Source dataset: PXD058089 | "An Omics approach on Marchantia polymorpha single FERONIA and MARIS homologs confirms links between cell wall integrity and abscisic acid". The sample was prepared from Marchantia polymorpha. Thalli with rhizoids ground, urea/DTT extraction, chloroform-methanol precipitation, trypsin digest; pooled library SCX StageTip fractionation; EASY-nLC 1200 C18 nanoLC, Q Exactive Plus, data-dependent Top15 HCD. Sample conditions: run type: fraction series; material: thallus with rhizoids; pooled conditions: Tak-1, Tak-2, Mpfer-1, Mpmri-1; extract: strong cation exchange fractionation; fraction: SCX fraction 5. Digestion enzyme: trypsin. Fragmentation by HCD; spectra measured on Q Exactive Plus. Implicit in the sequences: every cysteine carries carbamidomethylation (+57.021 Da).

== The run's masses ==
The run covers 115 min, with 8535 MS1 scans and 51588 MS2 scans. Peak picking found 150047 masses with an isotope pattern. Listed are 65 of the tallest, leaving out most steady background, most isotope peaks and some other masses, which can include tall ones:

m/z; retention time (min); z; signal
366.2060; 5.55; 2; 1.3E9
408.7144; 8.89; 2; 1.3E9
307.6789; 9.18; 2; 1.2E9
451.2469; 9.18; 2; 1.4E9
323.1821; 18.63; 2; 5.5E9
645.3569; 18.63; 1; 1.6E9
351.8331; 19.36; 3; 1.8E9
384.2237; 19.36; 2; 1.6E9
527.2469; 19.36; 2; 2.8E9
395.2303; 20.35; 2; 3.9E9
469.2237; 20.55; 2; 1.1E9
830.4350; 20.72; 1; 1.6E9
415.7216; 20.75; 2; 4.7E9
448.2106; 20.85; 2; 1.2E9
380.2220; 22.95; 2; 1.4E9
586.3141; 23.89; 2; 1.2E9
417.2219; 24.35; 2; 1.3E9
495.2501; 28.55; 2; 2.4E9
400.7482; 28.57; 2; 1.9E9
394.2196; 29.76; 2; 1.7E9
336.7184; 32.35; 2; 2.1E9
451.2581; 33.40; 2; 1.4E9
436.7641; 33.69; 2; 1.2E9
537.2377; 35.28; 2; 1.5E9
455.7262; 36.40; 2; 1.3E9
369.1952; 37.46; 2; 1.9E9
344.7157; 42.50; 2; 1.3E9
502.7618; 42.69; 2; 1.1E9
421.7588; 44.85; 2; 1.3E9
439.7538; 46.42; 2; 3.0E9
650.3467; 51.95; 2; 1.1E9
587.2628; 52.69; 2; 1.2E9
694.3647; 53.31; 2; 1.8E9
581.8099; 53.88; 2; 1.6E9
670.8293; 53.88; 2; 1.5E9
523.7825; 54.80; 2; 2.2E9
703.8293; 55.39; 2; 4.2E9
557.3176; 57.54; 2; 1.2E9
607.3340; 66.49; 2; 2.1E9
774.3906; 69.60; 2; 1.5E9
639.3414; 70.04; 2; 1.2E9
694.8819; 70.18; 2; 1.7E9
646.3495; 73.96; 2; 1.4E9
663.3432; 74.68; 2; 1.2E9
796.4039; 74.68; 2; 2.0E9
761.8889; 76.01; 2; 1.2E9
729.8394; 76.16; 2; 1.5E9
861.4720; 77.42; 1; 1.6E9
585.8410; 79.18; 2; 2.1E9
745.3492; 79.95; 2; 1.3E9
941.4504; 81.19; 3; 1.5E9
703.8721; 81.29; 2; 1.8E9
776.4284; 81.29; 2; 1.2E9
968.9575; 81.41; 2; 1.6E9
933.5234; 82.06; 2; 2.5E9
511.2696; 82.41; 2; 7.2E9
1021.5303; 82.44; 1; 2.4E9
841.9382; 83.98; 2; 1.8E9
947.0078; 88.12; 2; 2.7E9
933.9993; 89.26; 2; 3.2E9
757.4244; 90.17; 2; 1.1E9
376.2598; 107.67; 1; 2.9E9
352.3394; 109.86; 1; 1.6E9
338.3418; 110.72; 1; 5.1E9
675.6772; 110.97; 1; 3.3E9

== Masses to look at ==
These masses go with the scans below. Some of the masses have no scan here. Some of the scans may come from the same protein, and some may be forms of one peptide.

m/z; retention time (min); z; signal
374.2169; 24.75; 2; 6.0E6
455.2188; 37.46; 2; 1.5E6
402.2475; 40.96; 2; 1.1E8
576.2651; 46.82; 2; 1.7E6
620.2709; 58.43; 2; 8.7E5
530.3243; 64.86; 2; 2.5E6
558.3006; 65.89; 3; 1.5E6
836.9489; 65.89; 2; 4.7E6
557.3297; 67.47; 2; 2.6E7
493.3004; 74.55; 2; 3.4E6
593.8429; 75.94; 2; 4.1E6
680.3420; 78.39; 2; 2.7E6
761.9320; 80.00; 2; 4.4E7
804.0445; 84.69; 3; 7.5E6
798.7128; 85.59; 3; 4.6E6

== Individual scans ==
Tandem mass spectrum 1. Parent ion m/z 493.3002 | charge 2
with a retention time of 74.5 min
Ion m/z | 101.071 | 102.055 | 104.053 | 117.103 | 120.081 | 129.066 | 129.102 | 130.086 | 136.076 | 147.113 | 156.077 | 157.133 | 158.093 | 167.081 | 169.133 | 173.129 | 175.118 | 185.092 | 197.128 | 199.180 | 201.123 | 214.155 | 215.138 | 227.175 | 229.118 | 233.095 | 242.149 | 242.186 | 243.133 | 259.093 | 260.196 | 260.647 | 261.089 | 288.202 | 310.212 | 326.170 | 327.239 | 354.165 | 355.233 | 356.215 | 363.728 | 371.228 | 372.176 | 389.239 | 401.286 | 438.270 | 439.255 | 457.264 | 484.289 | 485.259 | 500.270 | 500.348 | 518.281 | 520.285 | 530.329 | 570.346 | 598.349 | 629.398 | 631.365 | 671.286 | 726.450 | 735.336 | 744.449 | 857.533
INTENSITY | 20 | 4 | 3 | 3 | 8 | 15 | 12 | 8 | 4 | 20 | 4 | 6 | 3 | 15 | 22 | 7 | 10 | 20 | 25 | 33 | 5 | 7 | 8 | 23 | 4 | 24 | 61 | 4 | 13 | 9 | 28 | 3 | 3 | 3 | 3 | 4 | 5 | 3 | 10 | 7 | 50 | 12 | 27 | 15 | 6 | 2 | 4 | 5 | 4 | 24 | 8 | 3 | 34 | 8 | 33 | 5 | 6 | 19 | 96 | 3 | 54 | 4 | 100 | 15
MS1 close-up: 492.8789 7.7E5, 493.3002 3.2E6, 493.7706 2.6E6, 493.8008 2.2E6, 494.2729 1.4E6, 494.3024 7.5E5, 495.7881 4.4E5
Ions assigned:
101.071,a2
102.055,immonium E
129.066,b2
129.102,y1-H2O
130.086,y1-NH3
147.113,y1
199.180,internal IL-CO
214.155,a3
215.138,internal IE-CO
227.175,internal IL
242.149,b3
242.186,y2-H2O
243.133,internal IE
259.093,internal EE
260.196,y2
327.239,a4
354.165,internal IEE-H2O
355.233,b4
356.215,internal LIE
371.228,y3-H2O
372.176,internal IEE
389.239,y3
484.289,prec-H2O++
485.259,internal LIEE
500.270,y4-H2O
518.281,y4
631.365,y5
744.449,y6
857.533,y7
Interpretation: GAILIEELK (99%)

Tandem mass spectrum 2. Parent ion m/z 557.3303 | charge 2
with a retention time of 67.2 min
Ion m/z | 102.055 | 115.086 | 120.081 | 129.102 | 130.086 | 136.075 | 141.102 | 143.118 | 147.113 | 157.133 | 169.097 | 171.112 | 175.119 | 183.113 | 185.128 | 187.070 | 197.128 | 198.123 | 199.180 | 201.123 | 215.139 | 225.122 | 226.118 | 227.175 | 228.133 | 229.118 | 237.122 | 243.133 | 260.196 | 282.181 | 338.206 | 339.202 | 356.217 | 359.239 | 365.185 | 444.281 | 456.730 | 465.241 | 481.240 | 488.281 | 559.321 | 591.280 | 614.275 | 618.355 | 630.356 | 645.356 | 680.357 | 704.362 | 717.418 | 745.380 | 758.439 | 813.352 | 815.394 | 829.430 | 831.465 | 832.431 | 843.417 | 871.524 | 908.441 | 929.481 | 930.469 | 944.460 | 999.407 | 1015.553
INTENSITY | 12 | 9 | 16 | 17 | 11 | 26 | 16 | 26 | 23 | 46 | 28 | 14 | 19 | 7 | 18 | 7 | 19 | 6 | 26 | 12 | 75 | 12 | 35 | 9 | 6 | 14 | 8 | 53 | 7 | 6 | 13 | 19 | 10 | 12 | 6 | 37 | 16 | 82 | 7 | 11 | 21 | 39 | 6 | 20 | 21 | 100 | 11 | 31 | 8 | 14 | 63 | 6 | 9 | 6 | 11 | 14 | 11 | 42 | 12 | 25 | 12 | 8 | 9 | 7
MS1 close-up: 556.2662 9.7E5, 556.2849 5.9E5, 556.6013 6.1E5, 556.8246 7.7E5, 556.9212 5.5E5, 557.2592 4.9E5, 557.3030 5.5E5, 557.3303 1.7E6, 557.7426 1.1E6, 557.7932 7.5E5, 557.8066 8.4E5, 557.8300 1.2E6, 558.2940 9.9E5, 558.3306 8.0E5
Ions assigned:
102.055,a1
129.102,y1-H2O
130.086,y1-NH3
147.113,y1
215.139,a2
225.122,b2-H2O
243.133,b2
260.196,y2
338.206,b3-H2O
356.217,b3
444.281,y4
645.356,y6
758.439,y7
871.524,y8
Interpretation: ELLISNPSLK (75%) or EILISNPSLK (20%)
These differ only by I and L, which have the same mass.

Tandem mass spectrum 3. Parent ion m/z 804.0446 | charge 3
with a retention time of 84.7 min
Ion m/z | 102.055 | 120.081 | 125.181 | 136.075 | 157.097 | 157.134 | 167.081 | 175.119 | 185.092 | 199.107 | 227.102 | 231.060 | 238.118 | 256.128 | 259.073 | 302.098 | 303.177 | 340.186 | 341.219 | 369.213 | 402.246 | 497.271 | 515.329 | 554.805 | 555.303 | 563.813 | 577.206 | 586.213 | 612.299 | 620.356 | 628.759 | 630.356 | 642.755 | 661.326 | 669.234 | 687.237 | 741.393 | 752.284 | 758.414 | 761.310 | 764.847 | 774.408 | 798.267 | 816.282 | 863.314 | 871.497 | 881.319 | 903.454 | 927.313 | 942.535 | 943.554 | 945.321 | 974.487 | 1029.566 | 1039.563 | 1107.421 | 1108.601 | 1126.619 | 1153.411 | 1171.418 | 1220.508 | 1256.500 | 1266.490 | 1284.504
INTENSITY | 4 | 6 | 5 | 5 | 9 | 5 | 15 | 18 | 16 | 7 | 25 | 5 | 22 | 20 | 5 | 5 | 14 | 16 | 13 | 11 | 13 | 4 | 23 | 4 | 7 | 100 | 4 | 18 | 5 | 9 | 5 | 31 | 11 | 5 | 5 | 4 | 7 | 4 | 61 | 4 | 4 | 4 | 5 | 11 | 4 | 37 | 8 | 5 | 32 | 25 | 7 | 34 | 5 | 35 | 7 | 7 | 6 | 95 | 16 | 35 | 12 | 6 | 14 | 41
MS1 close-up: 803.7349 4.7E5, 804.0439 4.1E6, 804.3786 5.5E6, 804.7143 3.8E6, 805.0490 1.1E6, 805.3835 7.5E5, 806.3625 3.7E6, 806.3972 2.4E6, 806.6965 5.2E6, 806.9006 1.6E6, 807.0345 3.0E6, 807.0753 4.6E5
Ions assigned:
102.055,a1
157.097,internal PS-CO
167.081,internal PS-H2O
175.119,y1
185.092,internal PS
199.107,internal EP-CO
227.102,internal EP
238.118,internal PSA-H2O
256.128,internal PSA
259.073,b2-H2O
303.177,y2
340.186,internal PEL
341.219,internal LVQ
369.213,internal LPSA
402.246,y3
497.271,internal PSAIQ
515.329,y4
554.805,y10-H2O++
555.303,y10-NH3++
563.813,y10++
577.206,b10-H2O++
586.213,b10++
612.299,internal PSAIQD
620.356,y11++
630.356,y5
642.755,b11++
669.234,b6-H2O
687.237,b6
741.393,y6-NH3
752.284,b7-CH4SO
758.414,y6
761.310,b14-H2O++
798.267,b7-H2O
816.282,b7
871.497,y7
881.319,b8-CH4SO
927.313,b8-H2O
942.535,y8
945.321,b8
1029.566,y9
1107.421,b10-CH4SO
1108.601,y10-H2O
1126.619,y10
1153.411,b10-H2O
1171.418,b10
1220.508,b11-CH4SO
1256.500,a11
1266.490,b11-H2O
1284.504,b11
Interpretation: EM(ox)DSAHEEPELPSAIQDLVQR (99%)

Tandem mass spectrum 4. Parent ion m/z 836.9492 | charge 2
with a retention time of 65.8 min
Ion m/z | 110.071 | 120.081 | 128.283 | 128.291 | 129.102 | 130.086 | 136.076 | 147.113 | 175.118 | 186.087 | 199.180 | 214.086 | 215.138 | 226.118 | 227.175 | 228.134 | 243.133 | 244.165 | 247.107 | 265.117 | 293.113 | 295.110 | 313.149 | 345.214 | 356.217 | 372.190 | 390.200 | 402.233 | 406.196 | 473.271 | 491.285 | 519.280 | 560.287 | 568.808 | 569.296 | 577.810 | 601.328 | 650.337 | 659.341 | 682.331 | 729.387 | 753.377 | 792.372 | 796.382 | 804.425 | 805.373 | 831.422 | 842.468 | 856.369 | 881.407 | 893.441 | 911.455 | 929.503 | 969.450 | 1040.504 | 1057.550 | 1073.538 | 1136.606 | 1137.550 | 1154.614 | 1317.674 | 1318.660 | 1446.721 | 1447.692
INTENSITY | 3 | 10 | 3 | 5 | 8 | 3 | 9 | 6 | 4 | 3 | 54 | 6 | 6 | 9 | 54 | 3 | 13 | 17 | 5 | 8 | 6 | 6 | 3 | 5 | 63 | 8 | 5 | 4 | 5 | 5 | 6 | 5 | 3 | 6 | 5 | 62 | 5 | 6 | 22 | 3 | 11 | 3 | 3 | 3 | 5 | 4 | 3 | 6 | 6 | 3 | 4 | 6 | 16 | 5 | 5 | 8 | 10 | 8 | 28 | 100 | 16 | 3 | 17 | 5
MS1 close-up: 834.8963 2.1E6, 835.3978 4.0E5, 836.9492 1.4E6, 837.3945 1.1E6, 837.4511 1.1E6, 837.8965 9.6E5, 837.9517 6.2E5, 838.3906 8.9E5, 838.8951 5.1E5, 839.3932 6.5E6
Ions assigned:
129.102,y1-H2O
130.086,y1-NH3
136.076,immonium Y
147.113,y1
199.180,a2
226.118,internal PQ
227.175,b2
244.165,y2
265.117,internal EY-CO
293.113,internal EY
313.149,internal PQS
345.214,y3
356.217,b3
402.233,y4
406.196,internal IEY
473.271,y5
491.285,a4
519.280,b4
568.808,y11-H2O++
569.296,y11-NH3++
577.810,y11++
601.328,y6
650.337,y12-H2O++
659.341,y12++
729.387,y7
831.422,b7
842.468,y8
929.503,y9
1136.606,y11-H2O
1154.614,y11
1317.674,y12
1446.721,y13
Interpretation: IIEYPQSLQQAGTPK (99%)
Another precursor seems to contribute: EIFM(ox)PALSSTM(ox)TEGK [z=2] - b2 243.133, b3 390.200, y8 856.369, y9 969.450, y11 1137.550

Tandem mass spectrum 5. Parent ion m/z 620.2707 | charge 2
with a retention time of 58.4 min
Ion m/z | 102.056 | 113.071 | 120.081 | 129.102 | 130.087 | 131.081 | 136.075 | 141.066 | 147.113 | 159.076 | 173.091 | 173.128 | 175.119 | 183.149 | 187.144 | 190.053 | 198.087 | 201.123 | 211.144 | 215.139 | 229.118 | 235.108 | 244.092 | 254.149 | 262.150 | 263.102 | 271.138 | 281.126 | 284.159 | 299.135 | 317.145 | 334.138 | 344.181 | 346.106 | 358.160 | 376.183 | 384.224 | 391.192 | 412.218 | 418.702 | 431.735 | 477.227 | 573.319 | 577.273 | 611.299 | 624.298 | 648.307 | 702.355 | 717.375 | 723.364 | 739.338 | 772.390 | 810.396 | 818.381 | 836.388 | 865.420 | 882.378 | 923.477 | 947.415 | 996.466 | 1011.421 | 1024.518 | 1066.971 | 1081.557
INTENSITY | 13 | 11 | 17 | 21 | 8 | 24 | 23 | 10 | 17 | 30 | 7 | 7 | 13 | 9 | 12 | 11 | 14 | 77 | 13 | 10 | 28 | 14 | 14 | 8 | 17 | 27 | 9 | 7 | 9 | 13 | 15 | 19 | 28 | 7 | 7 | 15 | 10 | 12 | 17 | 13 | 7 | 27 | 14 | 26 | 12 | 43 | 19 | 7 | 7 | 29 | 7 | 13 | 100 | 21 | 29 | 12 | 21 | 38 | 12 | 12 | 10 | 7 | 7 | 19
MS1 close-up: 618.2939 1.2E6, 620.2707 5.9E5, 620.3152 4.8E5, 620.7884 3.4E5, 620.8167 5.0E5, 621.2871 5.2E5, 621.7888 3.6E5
Ions assigned:
102.056,immonium E
175.119,y1
201.123,a2
229.118,b2
262.150,y2
358.160,b3
391.192,y3
577.273,y4
648.307,y5
818.381,y7-CH4SO
882.378,y7
947.415,y8-CH4SO
1011.421,y8
Interpretation: DLESM(ox)AWESR (99%)

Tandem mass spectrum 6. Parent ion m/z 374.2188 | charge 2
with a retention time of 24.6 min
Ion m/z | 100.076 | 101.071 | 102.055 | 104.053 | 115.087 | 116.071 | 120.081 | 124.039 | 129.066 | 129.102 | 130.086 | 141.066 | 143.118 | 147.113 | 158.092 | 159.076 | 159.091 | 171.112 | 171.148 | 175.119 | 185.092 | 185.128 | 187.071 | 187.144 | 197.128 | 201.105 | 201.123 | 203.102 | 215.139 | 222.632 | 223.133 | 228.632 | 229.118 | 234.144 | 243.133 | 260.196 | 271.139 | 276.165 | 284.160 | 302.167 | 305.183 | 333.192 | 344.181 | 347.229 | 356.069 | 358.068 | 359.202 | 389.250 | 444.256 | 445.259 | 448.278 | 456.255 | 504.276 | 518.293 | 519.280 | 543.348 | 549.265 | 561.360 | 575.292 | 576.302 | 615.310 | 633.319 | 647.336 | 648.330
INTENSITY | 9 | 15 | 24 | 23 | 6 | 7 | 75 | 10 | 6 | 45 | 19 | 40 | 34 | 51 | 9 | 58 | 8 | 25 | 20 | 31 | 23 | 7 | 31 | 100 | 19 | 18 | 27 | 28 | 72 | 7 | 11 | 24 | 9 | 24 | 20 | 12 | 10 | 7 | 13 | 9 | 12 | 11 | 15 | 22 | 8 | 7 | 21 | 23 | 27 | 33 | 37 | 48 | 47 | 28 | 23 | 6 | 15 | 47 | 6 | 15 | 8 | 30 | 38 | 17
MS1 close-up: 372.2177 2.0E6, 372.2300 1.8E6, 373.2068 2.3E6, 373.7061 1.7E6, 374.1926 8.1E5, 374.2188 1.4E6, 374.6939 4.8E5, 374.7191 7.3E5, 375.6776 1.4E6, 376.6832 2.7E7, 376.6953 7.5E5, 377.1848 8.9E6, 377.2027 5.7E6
Ions assigned:
102.055,immonium E
129.102,y1-H2O
130.086,y1-NH3
147.113,y1
159.076,a2
187.071,b2
260.196,y2
347.229,y3
448.278,y4
543.348,y5-H2O
561.360,y5
Interpretation: GEITSLK (85%)

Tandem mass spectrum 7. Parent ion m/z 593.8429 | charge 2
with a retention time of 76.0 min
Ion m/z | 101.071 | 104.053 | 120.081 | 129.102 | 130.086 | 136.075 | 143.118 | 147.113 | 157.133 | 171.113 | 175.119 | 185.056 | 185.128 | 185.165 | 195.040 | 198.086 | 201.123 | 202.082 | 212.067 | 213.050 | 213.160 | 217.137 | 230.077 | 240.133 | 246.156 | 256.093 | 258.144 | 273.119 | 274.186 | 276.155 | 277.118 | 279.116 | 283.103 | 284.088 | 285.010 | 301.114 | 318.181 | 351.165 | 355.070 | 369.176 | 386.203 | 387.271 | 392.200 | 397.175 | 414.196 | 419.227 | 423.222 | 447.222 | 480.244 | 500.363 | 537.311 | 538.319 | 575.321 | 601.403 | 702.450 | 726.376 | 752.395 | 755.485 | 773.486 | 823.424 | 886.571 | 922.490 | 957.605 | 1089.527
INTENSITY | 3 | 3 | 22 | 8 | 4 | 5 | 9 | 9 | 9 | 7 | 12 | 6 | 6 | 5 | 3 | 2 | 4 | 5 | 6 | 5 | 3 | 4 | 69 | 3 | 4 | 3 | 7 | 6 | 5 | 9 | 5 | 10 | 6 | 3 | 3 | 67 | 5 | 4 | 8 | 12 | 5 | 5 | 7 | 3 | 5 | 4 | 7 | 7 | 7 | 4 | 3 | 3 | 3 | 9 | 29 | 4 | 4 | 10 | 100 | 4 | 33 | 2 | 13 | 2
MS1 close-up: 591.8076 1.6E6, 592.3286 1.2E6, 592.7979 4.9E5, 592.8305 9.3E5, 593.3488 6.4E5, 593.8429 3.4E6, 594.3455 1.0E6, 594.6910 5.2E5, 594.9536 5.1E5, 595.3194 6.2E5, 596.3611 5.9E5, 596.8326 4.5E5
Ions assigned:
157.133,internal AI-CO
175.119,y1
185.128,internal AI
185.165,internal LV-CO
202.082,a2
212.067,b2-H2O
213.050,b2-NH3
213.160,internal LV
230.077,b2
273.119,a3
274.186,y2
283.103,b3-H2O
284.088,b3-NH3
301.114,b3
386.203,a4
387.271,y3
397.175,b4-NH3
414.196,b4
601.403,y5
702.450,y6
773.486,y7
886.571,y8
957.605,y9
Interpretation: DNAIATTILVR (99%)

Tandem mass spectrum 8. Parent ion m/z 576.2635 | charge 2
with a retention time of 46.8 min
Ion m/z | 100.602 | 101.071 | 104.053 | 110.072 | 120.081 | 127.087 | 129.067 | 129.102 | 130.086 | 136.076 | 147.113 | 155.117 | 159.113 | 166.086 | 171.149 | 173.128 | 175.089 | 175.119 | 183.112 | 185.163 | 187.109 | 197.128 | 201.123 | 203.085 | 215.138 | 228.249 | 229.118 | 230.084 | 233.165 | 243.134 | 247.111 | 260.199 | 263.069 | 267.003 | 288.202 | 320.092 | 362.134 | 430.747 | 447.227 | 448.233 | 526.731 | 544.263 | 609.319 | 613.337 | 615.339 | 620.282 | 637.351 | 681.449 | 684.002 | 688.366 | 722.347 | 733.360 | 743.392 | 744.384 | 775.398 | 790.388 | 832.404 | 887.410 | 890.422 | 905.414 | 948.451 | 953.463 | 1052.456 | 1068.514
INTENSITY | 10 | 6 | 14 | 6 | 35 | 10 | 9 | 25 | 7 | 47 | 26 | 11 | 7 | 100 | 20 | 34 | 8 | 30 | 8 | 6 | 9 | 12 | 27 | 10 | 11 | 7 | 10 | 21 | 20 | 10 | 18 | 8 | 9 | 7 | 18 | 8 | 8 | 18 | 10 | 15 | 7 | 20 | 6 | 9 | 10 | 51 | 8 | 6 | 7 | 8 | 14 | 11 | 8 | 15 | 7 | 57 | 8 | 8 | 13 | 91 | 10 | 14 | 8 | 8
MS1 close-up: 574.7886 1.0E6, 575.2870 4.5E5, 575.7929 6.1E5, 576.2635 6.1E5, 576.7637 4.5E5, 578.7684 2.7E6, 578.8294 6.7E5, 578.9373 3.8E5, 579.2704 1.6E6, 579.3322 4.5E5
Ions assigned:
104.053,immonium M
175.119,y1
183.112,b2-CH4SO
247.111,b2
288.202,y2
320.092,internal M(ox)DG
362.134,b3
448.233,y3
526.731,y9++
544.263,prec-CH4SO++
620.282,y5
733.360,y6
790.388,y7
887.410,y8-H2O
905.414,y8
1052.456,y9
Interpretation: VM(ox)DGLGDCLR (99%)

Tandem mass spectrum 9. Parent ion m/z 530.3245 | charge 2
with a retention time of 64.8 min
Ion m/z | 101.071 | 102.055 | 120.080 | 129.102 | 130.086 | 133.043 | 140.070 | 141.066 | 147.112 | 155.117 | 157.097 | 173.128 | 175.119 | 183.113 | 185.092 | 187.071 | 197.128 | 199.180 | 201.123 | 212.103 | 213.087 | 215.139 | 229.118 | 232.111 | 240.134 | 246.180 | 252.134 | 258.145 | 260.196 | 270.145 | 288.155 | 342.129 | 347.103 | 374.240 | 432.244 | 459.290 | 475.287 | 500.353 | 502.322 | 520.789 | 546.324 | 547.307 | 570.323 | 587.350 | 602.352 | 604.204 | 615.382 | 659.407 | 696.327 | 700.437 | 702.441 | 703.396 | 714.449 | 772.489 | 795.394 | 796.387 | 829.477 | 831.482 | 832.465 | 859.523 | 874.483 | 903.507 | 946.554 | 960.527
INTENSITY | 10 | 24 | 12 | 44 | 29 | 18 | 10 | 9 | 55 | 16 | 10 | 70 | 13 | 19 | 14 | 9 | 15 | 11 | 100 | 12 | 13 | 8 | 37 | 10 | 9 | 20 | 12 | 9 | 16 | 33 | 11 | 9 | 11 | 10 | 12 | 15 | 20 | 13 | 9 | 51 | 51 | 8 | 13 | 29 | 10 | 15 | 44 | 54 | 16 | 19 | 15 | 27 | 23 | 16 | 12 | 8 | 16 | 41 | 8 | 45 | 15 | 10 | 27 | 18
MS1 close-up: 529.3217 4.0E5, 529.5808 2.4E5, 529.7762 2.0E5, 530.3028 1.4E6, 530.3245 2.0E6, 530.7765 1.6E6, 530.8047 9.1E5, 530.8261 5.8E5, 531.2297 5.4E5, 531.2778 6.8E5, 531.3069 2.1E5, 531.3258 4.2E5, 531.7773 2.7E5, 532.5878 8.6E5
Ions assigned:
129.102,y1-H2O
130.086,y1-NH3
147.112,y1
173.128,a2
183.113,b2-H2O
201.123,b2
260.196,y2
270.145,b3-H2O
288.155,b3
374.240,y3
475.287,y4
546.324,y5
659.407,y6
772.489,y7
859.523,y8
946.554,y9
Interpretation: LSSLLATNIK (99%)
Another precursor seems to contribute: ADCVDLLVR [z=2] - y1 175.119, b2 187.071, b3 347.103, y4 500.353, y5 615.382, y6 714.449, y7 874.483

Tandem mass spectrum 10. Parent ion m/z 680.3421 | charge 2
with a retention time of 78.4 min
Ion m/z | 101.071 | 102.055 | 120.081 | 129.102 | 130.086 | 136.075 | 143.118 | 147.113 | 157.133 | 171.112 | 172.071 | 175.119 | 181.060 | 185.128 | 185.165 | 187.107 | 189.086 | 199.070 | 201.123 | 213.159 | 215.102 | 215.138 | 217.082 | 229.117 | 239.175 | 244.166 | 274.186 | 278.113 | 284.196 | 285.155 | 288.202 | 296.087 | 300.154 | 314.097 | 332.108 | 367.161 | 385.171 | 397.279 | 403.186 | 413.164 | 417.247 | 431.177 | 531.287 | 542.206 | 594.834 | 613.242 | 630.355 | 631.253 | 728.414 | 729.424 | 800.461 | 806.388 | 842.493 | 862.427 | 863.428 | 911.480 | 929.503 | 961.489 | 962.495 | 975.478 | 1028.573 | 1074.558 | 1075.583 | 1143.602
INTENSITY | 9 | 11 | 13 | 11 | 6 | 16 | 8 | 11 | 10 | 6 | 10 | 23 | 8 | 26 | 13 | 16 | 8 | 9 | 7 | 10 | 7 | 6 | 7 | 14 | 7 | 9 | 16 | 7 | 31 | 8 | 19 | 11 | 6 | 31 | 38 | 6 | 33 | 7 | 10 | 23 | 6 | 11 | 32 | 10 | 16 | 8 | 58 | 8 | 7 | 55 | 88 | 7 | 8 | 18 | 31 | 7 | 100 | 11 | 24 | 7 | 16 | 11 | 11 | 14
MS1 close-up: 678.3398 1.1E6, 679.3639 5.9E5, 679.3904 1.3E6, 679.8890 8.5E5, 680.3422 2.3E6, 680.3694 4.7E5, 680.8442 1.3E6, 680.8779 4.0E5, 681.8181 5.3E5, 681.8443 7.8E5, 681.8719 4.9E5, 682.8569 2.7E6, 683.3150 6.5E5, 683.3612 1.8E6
Ions assigned:
102.055,a1
143.118,internal AV-CO
171.112,internal AV
175.119,y1
187.107,internal DV-CO
189.086,a2
199.070,b2-H2O
201.123,internal VE-CO
215.102,internal DV
217.082,b2
229.117,internal VE
288.202,y2
300.154,internal VEA
314.097,b3-H2O
332.108,b3
413.164,b4-H2O
417.247,y3
431.177,b4
531.287,y4
542.206,b5-H2O
613.242,b6-H2O
630.355,y5
631.253,b6
729.424,y6
800.461,y7
929.503,y8
1028.573,y9
1143.602,y10
Interpretation: ESDVEAVVNEIR (99%)

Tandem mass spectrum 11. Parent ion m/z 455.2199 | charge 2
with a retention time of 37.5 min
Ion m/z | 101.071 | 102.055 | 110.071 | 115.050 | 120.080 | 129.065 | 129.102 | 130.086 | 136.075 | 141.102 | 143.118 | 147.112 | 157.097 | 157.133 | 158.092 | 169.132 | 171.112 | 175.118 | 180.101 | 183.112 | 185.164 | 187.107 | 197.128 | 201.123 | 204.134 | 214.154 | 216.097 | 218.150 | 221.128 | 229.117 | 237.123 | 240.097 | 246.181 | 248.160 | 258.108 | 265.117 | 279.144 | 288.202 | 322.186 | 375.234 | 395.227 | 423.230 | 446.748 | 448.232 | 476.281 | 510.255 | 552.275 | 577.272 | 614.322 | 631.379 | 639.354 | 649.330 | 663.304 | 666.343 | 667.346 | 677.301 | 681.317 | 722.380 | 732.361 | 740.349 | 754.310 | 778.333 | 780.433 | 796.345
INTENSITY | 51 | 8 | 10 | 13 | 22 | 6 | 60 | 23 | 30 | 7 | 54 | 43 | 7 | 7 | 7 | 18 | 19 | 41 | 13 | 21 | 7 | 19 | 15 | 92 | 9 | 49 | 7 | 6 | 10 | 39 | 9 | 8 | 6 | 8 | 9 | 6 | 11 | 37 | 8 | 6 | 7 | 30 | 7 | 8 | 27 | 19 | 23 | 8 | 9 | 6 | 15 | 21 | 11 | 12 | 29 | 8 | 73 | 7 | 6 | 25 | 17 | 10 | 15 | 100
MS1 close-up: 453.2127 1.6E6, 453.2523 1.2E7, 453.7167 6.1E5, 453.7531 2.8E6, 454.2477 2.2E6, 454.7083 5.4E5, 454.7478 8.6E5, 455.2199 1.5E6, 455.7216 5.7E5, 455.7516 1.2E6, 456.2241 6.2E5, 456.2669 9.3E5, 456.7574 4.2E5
Ions assigned:
102.055,immonium E
120.080,immonium F
158.092,y1-NH3
175.118,y1
201.123,a2
229.117,b2
322.186,y2
423.230,y3
552.275,y4
663.304,y5-H2O
681.317,y5
778.333,y6-H2O
796.345,y6
Interpretation: LDEETFR (99%)

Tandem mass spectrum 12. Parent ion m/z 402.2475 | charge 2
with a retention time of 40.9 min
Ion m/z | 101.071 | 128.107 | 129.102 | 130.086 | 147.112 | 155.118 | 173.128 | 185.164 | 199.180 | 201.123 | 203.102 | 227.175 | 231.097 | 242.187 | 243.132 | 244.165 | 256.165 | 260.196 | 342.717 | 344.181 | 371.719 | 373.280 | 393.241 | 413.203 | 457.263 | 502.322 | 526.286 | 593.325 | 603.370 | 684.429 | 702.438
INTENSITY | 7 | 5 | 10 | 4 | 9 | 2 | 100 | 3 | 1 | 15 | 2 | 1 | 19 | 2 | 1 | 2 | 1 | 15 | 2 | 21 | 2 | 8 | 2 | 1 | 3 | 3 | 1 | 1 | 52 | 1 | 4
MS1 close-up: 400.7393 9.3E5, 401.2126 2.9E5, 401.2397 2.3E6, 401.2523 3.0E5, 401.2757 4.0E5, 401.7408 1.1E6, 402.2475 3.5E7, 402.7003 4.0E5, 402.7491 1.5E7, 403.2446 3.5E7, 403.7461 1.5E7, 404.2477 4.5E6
Ions assigned:
129.102,y1-H2O
130.086,y1-NH3
147.112,y1
242.187,y2-H2O
260.196,y2
342.717,y6-H2O++
344.181,b3
393.241,prec-H2O++
457.263,b4
526.286,b5-H2O
684.429,y6-H2O
702.438,y6
Interpretation: TIEISLK (55%) or TITDLLK (35%) or TEIISLK (5%)

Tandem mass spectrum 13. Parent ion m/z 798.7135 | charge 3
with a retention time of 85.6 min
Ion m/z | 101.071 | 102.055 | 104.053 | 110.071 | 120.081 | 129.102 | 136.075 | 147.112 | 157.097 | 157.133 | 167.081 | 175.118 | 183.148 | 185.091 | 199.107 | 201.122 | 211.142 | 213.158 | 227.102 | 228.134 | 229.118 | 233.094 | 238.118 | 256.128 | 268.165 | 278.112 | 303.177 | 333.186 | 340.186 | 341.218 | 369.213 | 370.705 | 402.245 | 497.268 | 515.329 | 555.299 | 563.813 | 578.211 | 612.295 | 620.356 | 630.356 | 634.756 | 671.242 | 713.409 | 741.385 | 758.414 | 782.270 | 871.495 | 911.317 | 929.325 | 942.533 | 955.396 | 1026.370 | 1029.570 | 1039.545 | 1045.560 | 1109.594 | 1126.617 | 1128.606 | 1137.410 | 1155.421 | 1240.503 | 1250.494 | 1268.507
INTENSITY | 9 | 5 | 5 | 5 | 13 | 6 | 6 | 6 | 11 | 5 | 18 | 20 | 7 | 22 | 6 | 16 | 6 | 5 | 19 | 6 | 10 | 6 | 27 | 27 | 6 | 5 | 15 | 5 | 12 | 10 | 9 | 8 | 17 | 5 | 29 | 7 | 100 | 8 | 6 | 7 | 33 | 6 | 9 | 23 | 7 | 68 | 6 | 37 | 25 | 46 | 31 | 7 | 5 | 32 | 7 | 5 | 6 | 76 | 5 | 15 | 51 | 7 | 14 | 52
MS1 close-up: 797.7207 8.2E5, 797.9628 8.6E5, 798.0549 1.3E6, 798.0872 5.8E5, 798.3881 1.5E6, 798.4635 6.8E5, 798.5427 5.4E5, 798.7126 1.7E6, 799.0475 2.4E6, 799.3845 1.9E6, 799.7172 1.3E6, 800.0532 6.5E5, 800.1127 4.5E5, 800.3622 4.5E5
Against scan 3, the neutral mass is about 15.99 Da lighter. Shared peaks include that scan's y5, y6, y7, y8, y9, y10, y10++ and y11++. Moved by the same mass, divided by the ion's charge: scan 3's b6 to 671.242, b8 to 929.325, b10 to 1155.421, b10++ to 578.211, b11 to 1268.507.
Ions assigned:
101.071,immonium Q
102.055,a1
104.053,immonium M
110.071,immonium H
157.097,internal PS-CO
167.081,internal PS-H2O
175.118,y1
183.148,internal LP-CO
185.091,internal PS
199.107,internal EP-CO
201.122,internal DL-CO
211.142,internal LP
213.158,internal LV
227.102,internal EP
228.134,internal VQ
229.118,internal DL
233.094,a2
238.118,internal PSA-H2O
256.128,internal PSA
303.177,y2
340.186,internal PEL
341.218,internal LVQ
369.213,internal LPSA
370.705,y6-H2O++
402.245,y3
497.268,internal PSAIQ
515.329,y4
555.299,y10-NH3++
563.813,y10++
578.211,b10++
612.295,internal PSAIQD
620.356,y11++
630.356,y5
634.756,b11++
671.242,b6
741.385,y6-NH3
758.414,y6
782.270,b7-H2O
871.495,y7
911.317,b8-H2O
929.325,b8
942.533,y8
1029.570,y9
1109.594,y10-NH3
1126.617,y10
1137.410,b10-H2O
1155.421,b10
1240.503,a11
1250.494,b11-H2O
1268.507,b11
Interpretation: EMDSAHEEPELPSAIQDLVQR (99%)

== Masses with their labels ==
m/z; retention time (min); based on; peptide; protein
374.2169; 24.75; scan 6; GEITSLK; C-terminal of Roc (COR) domain-containing protein (A0AAF6B9F7)
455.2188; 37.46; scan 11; LDEETFR; C-terminal of Roc (COR) domain-containing protein (A0AAF6B9F7)
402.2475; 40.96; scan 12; TIEISLK (uncertain); C-terminal of Roc (COR) domain-containing protein (A0AAF6B9F7), if the peptide is right
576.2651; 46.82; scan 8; VM(ox)DGLGDCLR; a variant or close relative of C-terminal of Roc (COR) domain-containing protein (A0AAF6B9F7)
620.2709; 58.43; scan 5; DLESM(ox)AWESR; C-terminal of Roc (COR) domain-containing protein (A0AAF6B9F7)
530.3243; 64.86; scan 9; LSSLLATNIK; C-terminal of Roc (COR) domain-containing protein (A0AAF6B9F7)
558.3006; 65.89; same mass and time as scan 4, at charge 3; IIEYPQSLQQAGTPK; C-terminal of Roc (COR) domain-containing protein (A0AAF6B9F7)
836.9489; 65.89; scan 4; IIEYPQSLQQAGTPK; C-terminal of Roc (COR) domain-containing protein (A0AAF6B9F7)
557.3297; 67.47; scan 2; ELLISNPSLK (I or L uncertain); C-terminal of Roc (COR) domain-containing protein (A0AAF6B9F7)
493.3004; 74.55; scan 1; GAILIEELK; C-terminal of Roc (COR) domain-containing protein (A0AAF6B9F7)
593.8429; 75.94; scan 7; DNAIATTILVR; C-terminal of Roc (COR) domain-containing protein (A0AAF6B9F7)
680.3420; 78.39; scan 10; ESDVEAVVNEIR; C-terminal of Roc (COR) domain-containing protein (A0AAF6B9F7)
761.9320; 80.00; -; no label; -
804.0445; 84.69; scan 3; EM(ox)DSAHEEPELPSAIQDLVQR; C-terminal of Roc (COR) domain-containing protein (A0AAF6B9F7)
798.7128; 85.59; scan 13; EMDSAHEEPELPSAIQDLVQR; C-terminal of Roc (COR) domain-containing protein (A0AAF6B9F7)

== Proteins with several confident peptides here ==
- Scans 1, 2, 3, 4, 5, 6, 7, 8, 9, 10, 11 and 13: 11 peptides of C-terminal of Roc (COR) domain-containing protein (Mp_4g13180, A0AAF6B9F7) or of its close relatives. Scan 12 may belong here too.